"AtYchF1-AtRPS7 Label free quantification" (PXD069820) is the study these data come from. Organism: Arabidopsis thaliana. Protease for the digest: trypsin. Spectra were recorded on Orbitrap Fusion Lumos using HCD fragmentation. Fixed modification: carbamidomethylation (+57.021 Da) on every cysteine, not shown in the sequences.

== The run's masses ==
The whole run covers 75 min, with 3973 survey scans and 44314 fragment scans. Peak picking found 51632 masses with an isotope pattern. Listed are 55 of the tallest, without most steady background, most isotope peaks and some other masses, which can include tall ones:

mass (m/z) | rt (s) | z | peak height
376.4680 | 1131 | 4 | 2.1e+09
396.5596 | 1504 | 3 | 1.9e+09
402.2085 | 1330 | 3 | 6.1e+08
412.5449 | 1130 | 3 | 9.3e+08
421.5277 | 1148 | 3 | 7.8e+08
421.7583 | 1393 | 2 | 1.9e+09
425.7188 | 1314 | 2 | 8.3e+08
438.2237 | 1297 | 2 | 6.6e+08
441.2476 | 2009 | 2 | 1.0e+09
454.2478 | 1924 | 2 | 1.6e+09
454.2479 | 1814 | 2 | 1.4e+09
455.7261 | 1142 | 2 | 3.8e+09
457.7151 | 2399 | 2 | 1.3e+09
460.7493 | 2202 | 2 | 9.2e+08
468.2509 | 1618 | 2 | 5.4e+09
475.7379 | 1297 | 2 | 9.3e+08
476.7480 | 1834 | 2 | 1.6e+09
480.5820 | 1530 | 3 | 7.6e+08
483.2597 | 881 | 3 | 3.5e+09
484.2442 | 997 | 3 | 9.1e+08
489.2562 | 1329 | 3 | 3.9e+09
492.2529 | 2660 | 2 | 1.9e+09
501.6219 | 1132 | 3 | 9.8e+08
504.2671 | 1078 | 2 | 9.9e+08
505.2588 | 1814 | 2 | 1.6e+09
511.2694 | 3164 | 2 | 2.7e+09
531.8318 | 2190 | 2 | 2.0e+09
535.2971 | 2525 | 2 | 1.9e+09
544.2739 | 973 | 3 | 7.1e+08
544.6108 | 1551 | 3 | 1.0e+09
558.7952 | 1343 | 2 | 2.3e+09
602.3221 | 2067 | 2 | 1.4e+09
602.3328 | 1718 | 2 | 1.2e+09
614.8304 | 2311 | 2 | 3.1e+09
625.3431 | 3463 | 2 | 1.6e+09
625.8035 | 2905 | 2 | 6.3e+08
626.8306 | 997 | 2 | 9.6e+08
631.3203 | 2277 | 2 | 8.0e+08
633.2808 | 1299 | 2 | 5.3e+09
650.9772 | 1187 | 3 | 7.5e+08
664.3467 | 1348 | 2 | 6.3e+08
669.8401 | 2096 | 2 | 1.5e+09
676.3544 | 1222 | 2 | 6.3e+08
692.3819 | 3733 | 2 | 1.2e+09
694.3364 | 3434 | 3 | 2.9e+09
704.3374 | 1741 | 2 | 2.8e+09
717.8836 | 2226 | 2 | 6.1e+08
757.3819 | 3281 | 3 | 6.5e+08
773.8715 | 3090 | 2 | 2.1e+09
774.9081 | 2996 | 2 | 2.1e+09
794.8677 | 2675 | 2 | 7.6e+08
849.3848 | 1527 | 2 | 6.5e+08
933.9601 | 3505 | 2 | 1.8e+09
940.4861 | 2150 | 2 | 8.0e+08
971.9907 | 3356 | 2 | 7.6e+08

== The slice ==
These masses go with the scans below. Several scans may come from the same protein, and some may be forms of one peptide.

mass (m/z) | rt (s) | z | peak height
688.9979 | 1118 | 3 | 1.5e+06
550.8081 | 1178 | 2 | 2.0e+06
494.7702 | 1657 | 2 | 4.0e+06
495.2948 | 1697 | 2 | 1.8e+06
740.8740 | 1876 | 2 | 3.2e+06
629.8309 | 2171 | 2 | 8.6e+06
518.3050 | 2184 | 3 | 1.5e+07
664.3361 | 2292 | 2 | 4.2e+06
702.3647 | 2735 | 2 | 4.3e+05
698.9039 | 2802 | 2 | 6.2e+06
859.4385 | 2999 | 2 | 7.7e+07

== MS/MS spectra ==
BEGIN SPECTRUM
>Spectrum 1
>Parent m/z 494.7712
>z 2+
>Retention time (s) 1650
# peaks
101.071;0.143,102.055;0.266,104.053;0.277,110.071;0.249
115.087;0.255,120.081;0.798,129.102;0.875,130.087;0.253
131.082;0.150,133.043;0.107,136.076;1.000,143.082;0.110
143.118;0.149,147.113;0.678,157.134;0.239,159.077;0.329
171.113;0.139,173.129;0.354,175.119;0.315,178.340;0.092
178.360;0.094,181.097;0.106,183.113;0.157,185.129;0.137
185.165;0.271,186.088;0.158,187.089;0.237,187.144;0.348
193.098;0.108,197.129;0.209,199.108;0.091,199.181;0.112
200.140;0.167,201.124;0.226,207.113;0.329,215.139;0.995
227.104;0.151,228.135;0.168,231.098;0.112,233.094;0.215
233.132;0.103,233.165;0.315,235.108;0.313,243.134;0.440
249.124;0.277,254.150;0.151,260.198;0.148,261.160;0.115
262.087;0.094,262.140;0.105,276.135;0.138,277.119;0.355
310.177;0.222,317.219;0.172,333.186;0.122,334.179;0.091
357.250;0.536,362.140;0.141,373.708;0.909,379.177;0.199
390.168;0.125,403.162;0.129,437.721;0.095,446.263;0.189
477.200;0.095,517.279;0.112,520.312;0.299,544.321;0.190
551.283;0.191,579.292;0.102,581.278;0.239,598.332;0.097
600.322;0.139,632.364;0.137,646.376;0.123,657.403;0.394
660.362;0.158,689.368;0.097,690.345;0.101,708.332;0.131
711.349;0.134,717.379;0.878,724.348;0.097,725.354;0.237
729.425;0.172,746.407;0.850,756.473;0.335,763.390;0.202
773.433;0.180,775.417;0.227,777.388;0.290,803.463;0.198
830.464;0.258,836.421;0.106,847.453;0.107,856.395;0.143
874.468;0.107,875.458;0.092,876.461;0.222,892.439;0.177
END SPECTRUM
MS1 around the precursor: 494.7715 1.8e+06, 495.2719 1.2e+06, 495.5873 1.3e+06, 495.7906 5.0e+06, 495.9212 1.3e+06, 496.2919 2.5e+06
First choice: LEPEYPLK - 99%
Source protein: BAG family molecular chaperone regulator 7 (BAG7, Q9LVA0)
Peak identities: 136.076 -> imm. Y | 215.139 -> a2 | 373.708 -> y6^2 | 129.102 -> y1-H2O | 746.407 -> y6 | 147.113 -> y1 | 357.250 -> y3 | 243.134 -> b2 | 520.312 -> y4 | 102.055 -> imm. E | 130.087 -> y1-NH3 | 260.198 -> y2 | 390.168 -> internal PEY | 875.458 -> y7

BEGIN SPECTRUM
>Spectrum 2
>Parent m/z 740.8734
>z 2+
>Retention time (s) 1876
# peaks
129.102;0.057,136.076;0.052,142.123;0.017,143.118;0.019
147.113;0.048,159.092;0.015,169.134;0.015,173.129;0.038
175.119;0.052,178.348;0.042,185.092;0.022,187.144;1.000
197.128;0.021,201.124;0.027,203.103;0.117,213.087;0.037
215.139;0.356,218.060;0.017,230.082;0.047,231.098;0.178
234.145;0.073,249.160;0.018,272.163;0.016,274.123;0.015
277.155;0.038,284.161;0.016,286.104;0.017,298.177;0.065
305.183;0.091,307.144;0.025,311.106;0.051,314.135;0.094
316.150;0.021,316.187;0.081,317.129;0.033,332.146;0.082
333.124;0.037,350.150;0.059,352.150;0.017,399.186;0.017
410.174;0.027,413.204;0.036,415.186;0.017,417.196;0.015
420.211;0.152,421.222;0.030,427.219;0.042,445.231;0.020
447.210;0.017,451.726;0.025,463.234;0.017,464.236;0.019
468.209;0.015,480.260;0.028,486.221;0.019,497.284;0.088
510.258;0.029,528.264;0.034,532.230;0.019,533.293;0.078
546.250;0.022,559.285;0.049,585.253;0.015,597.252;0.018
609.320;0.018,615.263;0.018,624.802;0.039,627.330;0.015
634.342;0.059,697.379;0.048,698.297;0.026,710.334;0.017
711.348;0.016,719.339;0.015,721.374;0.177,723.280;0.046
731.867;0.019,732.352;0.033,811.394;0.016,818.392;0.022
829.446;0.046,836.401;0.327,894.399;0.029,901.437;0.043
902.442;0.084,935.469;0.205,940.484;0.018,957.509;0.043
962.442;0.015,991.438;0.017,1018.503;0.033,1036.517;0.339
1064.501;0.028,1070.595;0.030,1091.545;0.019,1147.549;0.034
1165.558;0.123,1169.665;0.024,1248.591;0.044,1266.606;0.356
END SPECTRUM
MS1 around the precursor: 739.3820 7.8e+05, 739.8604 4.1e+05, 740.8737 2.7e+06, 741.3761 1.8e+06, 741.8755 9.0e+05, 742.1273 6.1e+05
First choice: TITETVDSTIDASK - 99%
Source protein: Alanine-tRNA ligase (At2g45060, Q94AZ5)
Peak identities: 187.144 -> a2 | 1266.606 -> y12 | 215.139 -> b2 | 1036.517 -> y10 | 836.401 -> y8 | 935.469 -> y9 | 231.098 -> internal TE | 721.374 -> y7 | 420.211 -> y4 | 1165.558 -> y11 | 203.103 -> internal TE-CO | 314.135 -> internal TET-H2O | 305.183 -> y3 | 332.146 -> internal TET | 316.187 -> b3 | 533.293 -> y5 | 234.145 -> y2 | 298.177 -> b3-H2O | 634.342 -> y6 | 129.102 -> y1-H2O | 147.113 -> y1 | 1248.591 -> y12-H2O | 427.219 -> b4-H2O | 624.802 -> y12-H2O^2 | 173.129 -> internal TV-CO | 213.087 -> internal TE-H2O | 1147.549 -> y11-H2O | 528.264 -> b5-H2O | 1018.503 -> y10-H2O | 201.124 -> internal TV | 818.392 -> y8-H2O | 316.150 -> internal TVD | 197.128 -> b2-H2O | 445.231 -> b4 | 731.867 -> prec-H2O^2 | 417.196 -> internal DSTI | 627.330 -> b6-H2O

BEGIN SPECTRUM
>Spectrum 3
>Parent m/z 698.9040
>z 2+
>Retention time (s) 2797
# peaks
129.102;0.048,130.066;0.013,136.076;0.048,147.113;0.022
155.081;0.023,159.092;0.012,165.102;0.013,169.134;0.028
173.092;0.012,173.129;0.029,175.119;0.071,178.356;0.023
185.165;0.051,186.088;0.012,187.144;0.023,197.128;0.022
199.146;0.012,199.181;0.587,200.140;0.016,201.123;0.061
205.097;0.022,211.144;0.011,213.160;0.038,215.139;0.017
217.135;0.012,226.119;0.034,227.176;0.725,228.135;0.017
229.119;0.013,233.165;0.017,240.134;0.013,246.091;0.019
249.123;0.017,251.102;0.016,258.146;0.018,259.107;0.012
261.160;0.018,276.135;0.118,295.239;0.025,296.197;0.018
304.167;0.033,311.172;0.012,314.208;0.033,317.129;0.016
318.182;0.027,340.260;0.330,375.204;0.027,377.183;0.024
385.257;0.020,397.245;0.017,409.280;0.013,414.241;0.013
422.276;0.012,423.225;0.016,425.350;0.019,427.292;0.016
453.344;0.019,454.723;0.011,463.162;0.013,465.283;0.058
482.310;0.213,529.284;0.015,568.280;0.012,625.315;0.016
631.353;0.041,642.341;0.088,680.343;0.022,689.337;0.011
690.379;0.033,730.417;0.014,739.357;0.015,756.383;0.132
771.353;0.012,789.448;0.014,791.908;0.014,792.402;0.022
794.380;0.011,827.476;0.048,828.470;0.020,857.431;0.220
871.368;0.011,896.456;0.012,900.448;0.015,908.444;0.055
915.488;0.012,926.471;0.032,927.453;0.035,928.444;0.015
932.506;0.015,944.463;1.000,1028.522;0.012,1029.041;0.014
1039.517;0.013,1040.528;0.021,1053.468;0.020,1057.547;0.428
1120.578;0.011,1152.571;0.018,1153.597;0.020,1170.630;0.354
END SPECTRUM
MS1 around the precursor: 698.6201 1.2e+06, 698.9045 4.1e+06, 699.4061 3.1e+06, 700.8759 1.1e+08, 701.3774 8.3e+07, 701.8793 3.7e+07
First choice: LILISTNCPPLR - 99%
Source protein: Large ribosomal subunit protein eL30y (RPL30B, Q8VZ19)
Peak identities: 944.463 -> y8 | 227.176 -> b2 | 199.181 -> a2 | 1057.547 -> y9 | 1170.630 -> y10 | 340.260 -> b3 | 857.431 -> y7 | 482.310 -> y4 | 756.383 -> y6 | 642.341 -> y5 | 175.119 -> y1 | 201.123 -> internal IS | 465.283 -> y4-NH3 | 314.208 -> internal LIS | 173.129 -> internal IS-CO | 1040.528 -> y9-NH3 | 385.257 -> y3 | 1153.597 -> y10-NH3 | 425.350 -> a4 | 453.344 -> b4 | 296.197 -> internal LIS-H2O | 625.315 -> y5-NH3 | 427.292 -> internal ILIS | 739.357 -> y6-NH3 | 463.162 -> internal STNC | 211.144 -> internal PL

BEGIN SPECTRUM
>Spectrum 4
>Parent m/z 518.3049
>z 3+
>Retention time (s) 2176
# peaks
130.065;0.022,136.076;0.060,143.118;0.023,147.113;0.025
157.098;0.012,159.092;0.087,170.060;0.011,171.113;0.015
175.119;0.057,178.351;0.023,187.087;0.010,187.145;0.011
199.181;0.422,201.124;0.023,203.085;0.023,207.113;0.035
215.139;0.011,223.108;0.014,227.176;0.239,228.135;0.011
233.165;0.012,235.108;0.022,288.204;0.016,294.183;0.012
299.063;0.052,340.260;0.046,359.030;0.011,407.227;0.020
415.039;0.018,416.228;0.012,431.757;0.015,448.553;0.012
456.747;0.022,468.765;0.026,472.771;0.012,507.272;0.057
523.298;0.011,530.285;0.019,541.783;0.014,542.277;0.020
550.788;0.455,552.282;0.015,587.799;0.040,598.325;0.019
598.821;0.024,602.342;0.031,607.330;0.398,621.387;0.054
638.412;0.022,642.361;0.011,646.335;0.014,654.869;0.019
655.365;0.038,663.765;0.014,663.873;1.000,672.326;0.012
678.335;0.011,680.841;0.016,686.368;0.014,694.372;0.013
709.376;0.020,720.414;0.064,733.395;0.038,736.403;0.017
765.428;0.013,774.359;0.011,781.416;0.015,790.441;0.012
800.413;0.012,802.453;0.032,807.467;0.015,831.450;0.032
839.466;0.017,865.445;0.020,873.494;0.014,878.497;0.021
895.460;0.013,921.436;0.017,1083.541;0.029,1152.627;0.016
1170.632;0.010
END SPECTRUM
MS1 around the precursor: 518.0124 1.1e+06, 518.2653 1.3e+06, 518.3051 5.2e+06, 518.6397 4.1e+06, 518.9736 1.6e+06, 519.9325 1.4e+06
Relative to scan 3, this peptide measures about 156.10 Da heavier. Shared peaks include that scan's b2, b3 and y1. Shifted by that mass: scan 3's y4 to 638.412 (y5 here).
First choice: LILISTNCPPLRR - 99%
Source protein: Large ribosomal subunit protein eL30y (RPL30B, Q8VZ19)
Peak identities: 663.873 -> y11^2 | 550.788 -> y9^2 | 199.181 -> a2 | 607.330 -> y10^2 | 227.176 -> b2 | 720.414 -> y12^2 | 175.119 -> y1 | 507.272 -> y8^2 | 621.387 -> y5-NH3 | 340.260 -> b3 | 655.365 -> y11-NH3^2 | 1083.541 -> y9-NH3 | 598.821 -> y10-NH3^2 | 201.124 -> internal IS | 638.412 -> y5 | 456.747 -> y7^2 | 542.277 -> y9-NH3^2 | 654.869 -> y11-H2O^2 | 598.325 -> y10-H2O^2 | 781.416 -> y6-NH3 | 541.783 -> y9-H2O^2 | 895.460 -> y7-NH3

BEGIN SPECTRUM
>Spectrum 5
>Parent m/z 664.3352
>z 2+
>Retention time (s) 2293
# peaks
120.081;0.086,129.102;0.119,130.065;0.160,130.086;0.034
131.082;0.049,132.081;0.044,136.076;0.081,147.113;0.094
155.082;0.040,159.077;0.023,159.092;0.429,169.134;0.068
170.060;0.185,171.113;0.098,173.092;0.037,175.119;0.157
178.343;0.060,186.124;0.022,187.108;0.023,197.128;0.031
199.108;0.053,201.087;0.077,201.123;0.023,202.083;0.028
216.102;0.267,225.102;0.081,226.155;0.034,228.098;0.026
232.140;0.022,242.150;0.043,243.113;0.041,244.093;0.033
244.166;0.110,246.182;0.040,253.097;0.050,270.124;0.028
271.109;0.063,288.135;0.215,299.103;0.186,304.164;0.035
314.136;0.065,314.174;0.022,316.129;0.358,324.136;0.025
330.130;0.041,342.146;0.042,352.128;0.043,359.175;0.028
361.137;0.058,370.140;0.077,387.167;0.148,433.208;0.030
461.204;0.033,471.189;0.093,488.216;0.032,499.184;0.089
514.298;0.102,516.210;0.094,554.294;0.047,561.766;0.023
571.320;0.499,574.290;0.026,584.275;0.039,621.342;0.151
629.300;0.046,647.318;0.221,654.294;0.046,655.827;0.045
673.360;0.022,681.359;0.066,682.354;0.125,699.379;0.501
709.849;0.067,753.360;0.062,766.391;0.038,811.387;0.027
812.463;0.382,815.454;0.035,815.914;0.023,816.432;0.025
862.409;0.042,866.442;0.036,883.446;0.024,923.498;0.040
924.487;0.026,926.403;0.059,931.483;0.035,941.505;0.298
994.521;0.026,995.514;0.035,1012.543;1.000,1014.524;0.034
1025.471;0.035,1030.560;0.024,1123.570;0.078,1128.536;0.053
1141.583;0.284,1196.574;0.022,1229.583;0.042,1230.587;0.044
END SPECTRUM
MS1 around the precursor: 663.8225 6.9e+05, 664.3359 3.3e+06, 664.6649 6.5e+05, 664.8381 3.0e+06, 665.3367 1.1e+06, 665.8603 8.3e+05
First choice: WEAEIQGPLER - 99%
Source protein: BAG family molecular chaperone regulator 7 (BAG7, Q9LVA0)
Peak identities: 1012.543 -> y9 | 699.379 -> y6 | 571.320 -> y5 | 159.092 -> imm. W | 812.463 -> y7 | 316.129 -> b2 | 941.505 -> y8 | 1141.583 -> y10 | 288.135 -> a2 | 175.119 -> y1 | 387.167 -> b3 | 682.354 -> y6-NH3 | 514.298 -> y4 | 516.210 -> b4 | 1123.570 -> y10-H2O | 201.087 -> internal EA | 554.294 -> y5-NH3 | 655.827 -> prec-NH3^2 | 242.150 -> internal IQ | 330.130 -> internal EAE | 155.082 -> internal GP | 923.498 -> y8-H2O | 173.092 -> internal EA-CO | 995.514 -> y9-NH3 | 304.164 -> y2 | 488.216 -> a4 | 359.175 -> a3 | 924.487 -> y8-NH3 | 314.174 -> internal AEI

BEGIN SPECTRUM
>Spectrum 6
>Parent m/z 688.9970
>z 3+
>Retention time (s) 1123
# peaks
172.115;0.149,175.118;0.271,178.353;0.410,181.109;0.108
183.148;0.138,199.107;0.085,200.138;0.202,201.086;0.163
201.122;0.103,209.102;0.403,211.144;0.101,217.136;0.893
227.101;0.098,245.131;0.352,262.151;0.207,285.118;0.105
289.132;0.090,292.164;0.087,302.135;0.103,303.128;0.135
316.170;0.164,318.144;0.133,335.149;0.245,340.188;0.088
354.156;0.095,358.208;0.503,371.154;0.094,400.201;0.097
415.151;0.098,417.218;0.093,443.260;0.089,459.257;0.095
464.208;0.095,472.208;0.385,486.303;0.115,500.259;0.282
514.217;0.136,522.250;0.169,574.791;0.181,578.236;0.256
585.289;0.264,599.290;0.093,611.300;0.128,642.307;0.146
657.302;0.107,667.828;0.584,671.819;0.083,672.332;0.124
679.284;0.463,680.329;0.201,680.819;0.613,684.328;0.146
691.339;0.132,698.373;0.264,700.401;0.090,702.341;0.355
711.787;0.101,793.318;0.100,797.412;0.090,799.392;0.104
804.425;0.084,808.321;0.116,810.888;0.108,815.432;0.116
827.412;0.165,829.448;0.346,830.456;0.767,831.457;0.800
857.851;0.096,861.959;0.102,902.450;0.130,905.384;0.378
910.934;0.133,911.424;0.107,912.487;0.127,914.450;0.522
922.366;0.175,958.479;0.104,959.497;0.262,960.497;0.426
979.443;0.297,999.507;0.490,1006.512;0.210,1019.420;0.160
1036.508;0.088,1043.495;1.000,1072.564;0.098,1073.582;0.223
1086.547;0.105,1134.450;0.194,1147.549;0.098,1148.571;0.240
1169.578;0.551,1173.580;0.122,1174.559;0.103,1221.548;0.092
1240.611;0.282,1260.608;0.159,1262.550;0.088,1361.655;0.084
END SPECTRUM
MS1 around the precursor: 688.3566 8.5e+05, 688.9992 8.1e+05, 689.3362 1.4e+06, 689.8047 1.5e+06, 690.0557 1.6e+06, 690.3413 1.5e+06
First choice: MLAETSATSSSPSDDVKPGGK - 99%
Source protein: Dihydroorotate dehydrogenase (quinone), mitochondrial (PYRD, P32746)
Peak identities: 217.136 -> a2 | 358.208 -> y4 | 999.507 -> y10 | 245.131 -> b2 | 979.443 -> b10 | 500.259 -> y10^2 | 316.170 -> b3 | 1260.608 -> y13 | 642.307 -> internal PSDDVK | 514.217 -> internal PSDDV | 910.934 -> y19^2 | 902.450 -> y9 | 672.332 -> y14-H2O^2 | 1173.580 -> y12 | 815.432 -> y8 | 486.303 -> y5 | 810.888 -> y17^2 | 1086.547 -> y11 | 958.479 -> y20-H2O^2 | 302.135 -> internal AET | 797.412 -> y8-H2O | 700.401 -> y7 | 1361.655 -> y14

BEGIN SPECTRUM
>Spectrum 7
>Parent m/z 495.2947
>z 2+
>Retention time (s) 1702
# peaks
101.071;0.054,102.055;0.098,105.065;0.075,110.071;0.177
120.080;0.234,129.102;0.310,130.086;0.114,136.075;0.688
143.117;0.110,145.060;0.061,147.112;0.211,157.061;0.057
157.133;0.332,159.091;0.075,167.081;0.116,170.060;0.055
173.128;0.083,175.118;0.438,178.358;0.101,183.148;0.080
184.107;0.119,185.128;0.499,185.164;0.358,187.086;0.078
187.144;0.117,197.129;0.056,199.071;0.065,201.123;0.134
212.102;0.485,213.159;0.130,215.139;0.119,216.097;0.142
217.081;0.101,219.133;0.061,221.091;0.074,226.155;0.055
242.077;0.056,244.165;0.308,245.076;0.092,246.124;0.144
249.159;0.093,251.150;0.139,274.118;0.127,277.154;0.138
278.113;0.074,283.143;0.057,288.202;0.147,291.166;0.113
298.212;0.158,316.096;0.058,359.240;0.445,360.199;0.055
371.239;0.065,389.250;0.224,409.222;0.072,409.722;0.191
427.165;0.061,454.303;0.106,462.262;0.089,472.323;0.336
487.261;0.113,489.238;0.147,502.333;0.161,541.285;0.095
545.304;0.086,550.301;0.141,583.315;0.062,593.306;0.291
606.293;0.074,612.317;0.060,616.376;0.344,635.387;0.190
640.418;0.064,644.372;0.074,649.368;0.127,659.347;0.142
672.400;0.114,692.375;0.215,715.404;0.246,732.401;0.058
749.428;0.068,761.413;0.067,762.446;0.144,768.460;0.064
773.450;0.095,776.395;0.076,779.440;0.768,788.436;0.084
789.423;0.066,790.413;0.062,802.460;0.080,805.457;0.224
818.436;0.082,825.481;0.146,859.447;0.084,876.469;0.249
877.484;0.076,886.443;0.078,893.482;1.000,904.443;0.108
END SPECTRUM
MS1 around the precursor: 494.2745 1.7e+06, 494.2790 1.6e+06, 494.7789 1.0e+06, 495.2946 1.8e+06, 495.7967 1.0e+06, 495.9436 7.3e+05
First choice: LALVMK(+43.01)SGK - 90%
Source protein: Large ribosomal subunit protein eL30y (RPL30B, Q8VZ19) (or a close relative)
Peak identities: 185.128 -> b2 | 157.133 -> a2 | 129.102 -> y1-H2O | 593.306 -> y5 | 805.457 -> y7 | 692.375 -> y6 | 147.112 -> y1 | 298.212 -> b3 | 130.086 -> y1-NH3 | 291.166 -> y3 | 462.262 -> y4 | 788.436 -> y7-NH3

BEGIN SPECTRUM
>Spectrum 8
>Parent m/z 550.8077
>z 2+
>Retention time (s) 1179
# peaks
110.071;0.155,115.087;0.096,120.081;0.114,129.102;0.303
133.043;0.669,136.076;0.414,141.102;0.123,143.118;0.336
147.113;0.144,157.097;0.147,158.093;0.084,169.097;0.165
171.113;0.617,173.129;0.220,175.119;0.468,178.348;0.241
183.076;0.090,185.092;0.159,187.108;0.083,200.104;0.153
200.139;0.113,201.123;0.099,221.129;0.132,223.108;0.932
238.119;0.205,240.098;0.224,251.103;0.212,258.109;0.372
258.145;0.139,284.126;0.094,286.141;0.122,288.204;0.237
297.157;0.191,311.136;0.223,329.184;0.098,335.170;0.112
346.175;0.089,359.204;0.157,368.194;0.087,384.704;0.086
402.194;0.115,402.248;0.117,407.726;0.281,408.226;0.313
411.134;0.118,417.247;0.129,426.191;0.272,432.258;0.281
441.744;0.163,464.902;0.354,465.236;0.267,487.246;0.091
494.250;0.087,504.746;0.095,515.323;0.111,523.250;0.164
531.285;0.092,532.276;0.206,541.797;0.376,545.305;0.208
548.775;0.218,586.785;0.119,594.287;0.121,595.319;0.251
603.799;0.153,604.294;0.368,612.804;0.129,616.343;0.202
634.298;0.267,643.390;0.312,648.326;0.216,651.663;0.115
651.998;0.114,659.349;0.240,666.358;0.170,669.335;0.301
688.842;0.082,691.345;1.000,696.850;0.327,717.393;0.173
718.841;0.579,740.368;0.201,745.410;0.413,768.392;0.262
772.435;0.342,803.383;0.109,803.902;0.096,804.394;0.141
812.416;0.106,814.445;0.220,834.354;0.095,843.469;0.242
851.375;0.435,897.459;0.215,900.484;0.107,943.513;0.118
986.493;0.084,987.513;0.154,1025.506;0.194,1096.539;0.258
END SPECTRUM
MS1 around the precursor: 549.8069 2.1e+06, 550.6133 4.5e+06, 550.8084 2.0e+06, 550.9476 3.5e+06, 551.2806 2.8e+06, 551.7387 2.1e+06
First choice: LSQEGAIINR - 90%
Source protein: Dihydroorotate dehydrogenase (quinone), mitochondrial (PYRD, P32746)
Peak identities: 175.119 -> y1 | 541.797 -> prec-H2O^2 | 772.435 -> y7 | 643.390 -> y6 | 173.129 -> a2 | 441.744 -> y8-H2O^2 | 987.513 -> y9 | 402.248 -> y3 | 515.323 -> y4 | 900.484 -> y8 | 201.123 -> b2 | 329.184 -> b3 | 158.093 -> y1-NH3
Likely also present: VASPAQAQEVHDELR, 3+, precursor 550.61. Ions: 171.113 -> b2 | 258.145 -> b3 | 288.204 -> y2 | 417.247 -> y3 | 532.276 -> y4 | 669.335 -> y5 | 1025.506 -> y8 | 1096.539 -> y9

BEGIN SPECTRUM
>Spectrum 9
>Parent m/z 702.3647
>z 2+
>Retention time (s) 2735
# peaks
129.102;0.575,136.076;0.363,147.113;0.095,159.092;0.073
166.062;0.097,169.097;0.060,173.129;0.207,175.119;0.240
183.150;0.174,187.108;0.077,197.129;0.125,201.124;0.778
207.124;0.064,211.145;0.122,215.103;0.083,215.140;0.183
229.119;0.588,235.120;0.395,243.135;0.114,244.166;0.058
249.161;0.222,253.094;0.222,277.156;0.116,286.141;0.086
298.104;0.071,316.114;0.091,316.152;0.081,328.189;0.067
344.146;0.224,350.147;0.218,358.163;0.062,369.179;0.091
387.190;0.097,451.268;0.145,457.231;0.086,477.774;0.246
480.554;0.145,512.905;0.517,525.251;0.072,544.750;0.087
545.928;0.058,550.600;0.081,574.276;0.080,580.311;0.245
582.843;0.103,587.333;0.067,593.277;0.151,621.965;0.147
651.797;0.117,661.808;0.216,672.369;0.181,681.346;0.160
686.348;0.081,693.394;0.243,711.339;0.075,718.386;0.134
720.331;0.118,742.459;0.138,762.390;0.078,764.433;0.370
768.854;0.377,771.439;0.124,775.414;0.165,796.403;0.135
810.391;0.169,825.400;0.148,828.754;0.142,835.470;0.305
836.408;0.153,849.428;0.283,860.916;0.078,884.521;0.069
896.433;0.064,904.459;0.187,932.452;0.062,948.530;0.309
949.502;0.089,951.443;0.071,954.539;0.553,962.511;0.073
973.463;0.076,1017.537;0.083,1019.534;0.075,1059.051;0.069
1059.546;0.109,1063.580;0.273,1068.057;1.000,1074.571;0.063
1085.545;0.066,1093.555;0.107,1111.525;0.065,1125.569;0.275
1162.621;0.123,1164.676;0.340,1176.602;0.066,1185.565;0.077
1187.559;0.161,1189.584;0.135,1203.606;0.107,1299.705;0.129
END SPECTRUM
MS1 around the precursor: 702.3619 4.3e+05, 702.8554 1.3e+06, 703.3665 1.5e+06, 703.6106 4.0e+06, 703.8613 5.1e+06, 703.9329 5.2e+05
First choice: TVDAIEGVDVMVR - 85%
Source protein: BAG family molecular chaperone regulator 7 (BAG7, Q9LVA0)
Peak identities: 201.124 -> b2 | 175.119 -> y1 | 173.129 -> a2 | 904.459 -> y8 | 775.414 -> y7 | 718.386 -> y6 | 1203.606 -> y11 | 387.190 -> b4 | 369.179 -> b4-H2O | 1017.537 -> y9 | 686.348 -> b7 | 316.152 -> b3

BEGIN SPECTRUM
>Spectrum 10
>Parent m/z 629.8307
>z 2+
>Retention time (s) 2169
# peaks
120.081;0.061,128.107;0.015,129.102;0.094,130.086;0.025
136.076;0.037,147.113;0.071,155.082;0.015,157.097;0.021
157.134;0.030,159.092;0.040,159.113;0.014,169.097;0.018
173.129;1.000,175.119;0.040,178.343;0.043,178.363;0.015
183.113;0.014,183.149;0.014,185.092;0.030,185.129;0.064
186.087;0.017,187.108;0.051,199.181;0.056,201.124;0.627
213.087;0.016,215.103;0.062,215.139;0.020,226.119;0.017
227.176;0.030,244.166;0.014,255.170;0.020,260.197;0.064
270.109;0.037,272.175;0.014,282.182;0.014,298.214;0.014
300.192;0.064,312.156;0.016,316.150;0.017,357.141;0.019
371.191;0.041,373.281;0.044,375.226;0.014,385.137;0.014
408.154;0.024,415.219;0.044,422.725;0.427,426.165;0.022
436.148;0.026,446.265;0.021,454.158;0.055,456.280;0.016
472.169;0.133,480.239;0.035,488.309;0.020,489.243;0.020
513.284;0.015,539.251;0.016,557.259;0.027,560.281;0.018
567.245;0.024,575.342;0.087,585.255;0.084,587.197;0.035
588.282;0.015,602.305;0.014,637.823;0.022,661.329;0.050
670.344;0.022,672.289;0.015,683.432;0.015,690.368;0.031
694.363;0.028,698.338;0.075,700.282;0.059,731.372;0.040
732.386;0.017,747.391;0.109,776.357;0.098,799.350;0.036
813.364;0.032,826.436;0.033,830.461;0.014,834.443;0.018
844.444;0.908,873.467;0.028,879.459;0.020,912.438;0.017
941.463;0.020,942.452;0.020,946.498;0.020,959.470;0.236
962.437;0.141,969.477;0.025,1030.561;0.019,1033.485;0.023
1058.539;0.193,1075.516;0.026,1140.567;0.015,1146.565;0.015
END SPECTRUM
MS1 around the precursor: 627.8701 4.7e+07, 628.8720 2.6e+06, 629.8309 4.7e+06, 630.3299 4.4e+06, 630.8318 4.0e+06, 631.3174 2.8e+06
First choice: SIVDPGDSDIIK - 99%
Source protein: Large ribosomal subunit protein eL30y (RPL30B, Q8VZ19) (or a close relative)
Peak identities: 173.129 -> a2 | 844.444 -> y8 | 201.124 -> b2 | 422.725 -> y8^2 | 959.470 -> y9 | 1058.539 -> y10 | 472.169 -> internal PGDSD | 747.391 -> y7 | 129.102 -> y1-H2O | 575.342 -> y5 | 585.255 -> internal PGDSDI | 147.113 -> y1 | 260.197 -> y2 | 300.192 -> b3 | 215.103 -> internal VD | 199.181 -> internal II-CO | 187.108 -> internal VD-CO | 415.219 -> b4 | 373.281 -> y3 | 270.109 -> internal DPG | 480.239 -> y9^2 | 826.436 -> y8-H2O | 690.368 -> y6 | 185.092 -> internal DP-CO | 227.176 -> internal II | 130.086 -> y1-NH3 | 941.463 -> y9-H2O | 488.309 -> y4 | 942.452 -> y9-NH3 | 357.141 -> internal PGDS | 316.150 -> internal SDI | 312.156 -> internal VDP | 213.087 -> internal DP | 155.082 -> internal PG | 282.182 -> b3-H2O | 183.113 -> b2-H2O | 385.137 -> internal DPGD

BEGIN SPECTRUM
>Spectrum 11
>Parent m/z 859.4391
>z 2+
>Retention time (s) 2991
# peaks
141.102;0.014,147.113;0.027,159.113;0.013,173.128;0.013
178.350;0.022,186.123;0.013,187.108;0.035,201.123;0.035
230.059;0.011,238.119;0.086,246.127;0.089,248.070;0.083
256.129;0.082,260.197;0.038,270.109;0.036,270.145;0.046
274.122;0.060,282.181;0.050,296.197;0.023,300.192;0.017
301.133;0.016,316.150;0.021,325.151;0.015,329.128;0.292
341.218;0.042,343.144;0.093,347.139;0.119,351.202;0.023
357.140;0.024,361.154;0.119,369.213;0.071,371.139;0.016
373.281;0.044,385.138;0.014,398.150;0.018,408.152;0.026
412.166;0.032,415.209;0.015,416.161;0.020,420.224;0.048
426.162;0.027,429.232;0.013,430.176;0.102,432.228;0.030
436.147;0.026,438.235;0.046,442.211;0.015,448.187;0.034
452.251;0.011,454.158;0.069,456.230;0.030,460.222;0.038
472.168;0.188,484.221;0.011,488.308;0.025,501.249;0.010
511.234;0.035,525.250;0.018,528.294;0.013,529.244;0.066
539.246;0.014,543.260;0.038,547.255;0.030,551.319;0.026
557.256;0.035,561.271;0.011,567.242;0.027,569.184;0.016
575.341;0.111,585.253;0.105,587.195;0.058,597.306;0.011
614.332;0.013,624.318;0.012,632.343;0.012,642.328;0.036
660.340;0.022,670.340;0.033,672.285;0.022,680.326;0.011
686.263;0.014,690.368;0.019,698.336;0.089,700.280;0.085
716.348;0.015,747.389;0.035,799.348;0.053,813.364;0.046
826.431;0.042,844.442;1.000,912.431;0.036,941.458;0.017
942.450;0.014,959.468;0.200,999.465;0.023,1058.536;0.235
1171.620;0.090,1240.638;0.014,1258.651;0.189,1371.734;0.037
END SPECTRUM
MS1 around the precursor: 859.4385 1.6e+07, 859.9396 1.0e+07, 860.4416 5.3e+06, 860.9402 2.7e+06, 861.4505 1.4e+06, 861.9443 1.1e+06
Compared with scan 10, this peptide measures about 459.22 Da heavier. Recurring here: scan 10's y3, y4, y5, y6, y7, y8, y9 and y10. Moved by the same mass: that scan's b2 to 660.340 (b6 here).
First choice: VSCLSIVDPGDSDIIK - 99%
Source protein: Large ribosomal subunit protein eL30y (RPL30B, Q8VZ19) (or a close relative)
Peak identities: 844.442 -> y8 | 329.128 -> b3-H2O | 1058.536 -> y10 | 959.468 -> y9 | 1258.651 -> y12 | 472.168 -> internal PGDSD | 361.154 -> internal SCL | 347.139 -> b3 | 575.341 -> y5 | 585.253 -> internal PGDSDI | 343.144 -> internal SCL-H2O | 1171.620 -> y11 | 246.127 -> internal CL-CO | 248.070 -> internal SC | 529.244 -> b5-H2O | 274.122 -> internal CL | 282.181 -> internal SIV-H2O | 373.281 -> y3 | 826.431 -> y8-H2O | 260.197 -> y2 | 460.222 -> b4 | 1371.734 -> y13 | 642.328 -> b6-H2O | 270.109 -> internal DPG | 747.389 -> y7 | 201.123 -> internal LS | 187.108 -> b2 | 448.187 -> internal SCLS | 547.255 -> b5 | 432.228 -> a4 | 147.113 -> y1 | 488.308 -> y4 | 357.140 -> internal PGDS | 660.340 -> b6 | 316.150 -> internal SDI | 690.368 -> y6 | 941.458 -> y9-H2O | 300.192 -> internal SIV | 442.211 -> b4-H2O | 385.138 -> internal DPGD | 942.450 -> y9-NH3 | 1240.638 -> y12-H2O | 159.113 -> a2 | 173.128 -> internal LS-CO | 429.232 -> internal SDII | 632.343 -> a6 | 230.059 -> internal SC-H2O

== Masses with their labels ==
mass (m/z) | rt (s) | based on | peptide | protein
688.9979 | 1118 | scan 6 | MLAETSATSSSPSDDVKPGGK | PYRD
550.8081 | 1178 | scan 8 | LSQEGAIINR | PYRD
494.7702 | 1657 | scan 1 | LEPEYPLK | BAG7
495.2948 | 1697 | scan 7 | LALVMK(+43.01)SGK | RPL30B (or a close relative)
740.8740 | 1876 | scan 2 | TITETVDSTIDASK | Alanine-tRNA ligase (Q94AZ5)
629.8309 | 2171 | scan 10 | SIVDPGDSDIIK | RPL30B (or a close relative)
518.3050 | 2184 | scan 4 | LILISTNCPPLRR | RPL30B
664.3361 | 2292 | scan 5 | WEAEIQGPLER | BAG7
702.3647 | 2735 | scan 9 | TVDAIEGVDVMVR | BAG7
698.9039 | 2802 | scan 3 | LILISTNCPPLR | RPL30B
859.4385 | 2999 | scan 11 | VSCLSIVDPGDSDIIK | RPL30B (or a close relative)

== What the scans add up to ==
- Scans 1, 5 and 9: 3 peptides of BAG family molecular chaperone regulator 7 (BAG7, Q9LVA0). These scans cover residues 83-90, 131-141 and 374-386 of its 446 residues.
- Scans 3, 4, 7, 10 and 11: 5 peptides of Large ribosomal subunit protein eL30y (RPL30B, Q8VZ19). These scans cover residues 18-26, 45-57 and 91-106 of its 112 residues. 3 of the peptides could also come from a close relative.
- Scans 6 and 8: 2 peptides of Dihydroorotate dehydrogenase (quinone), mitochondrial (PYRD, P32746). These scans cover residues 182-191 and 214-234 of its 460 residues.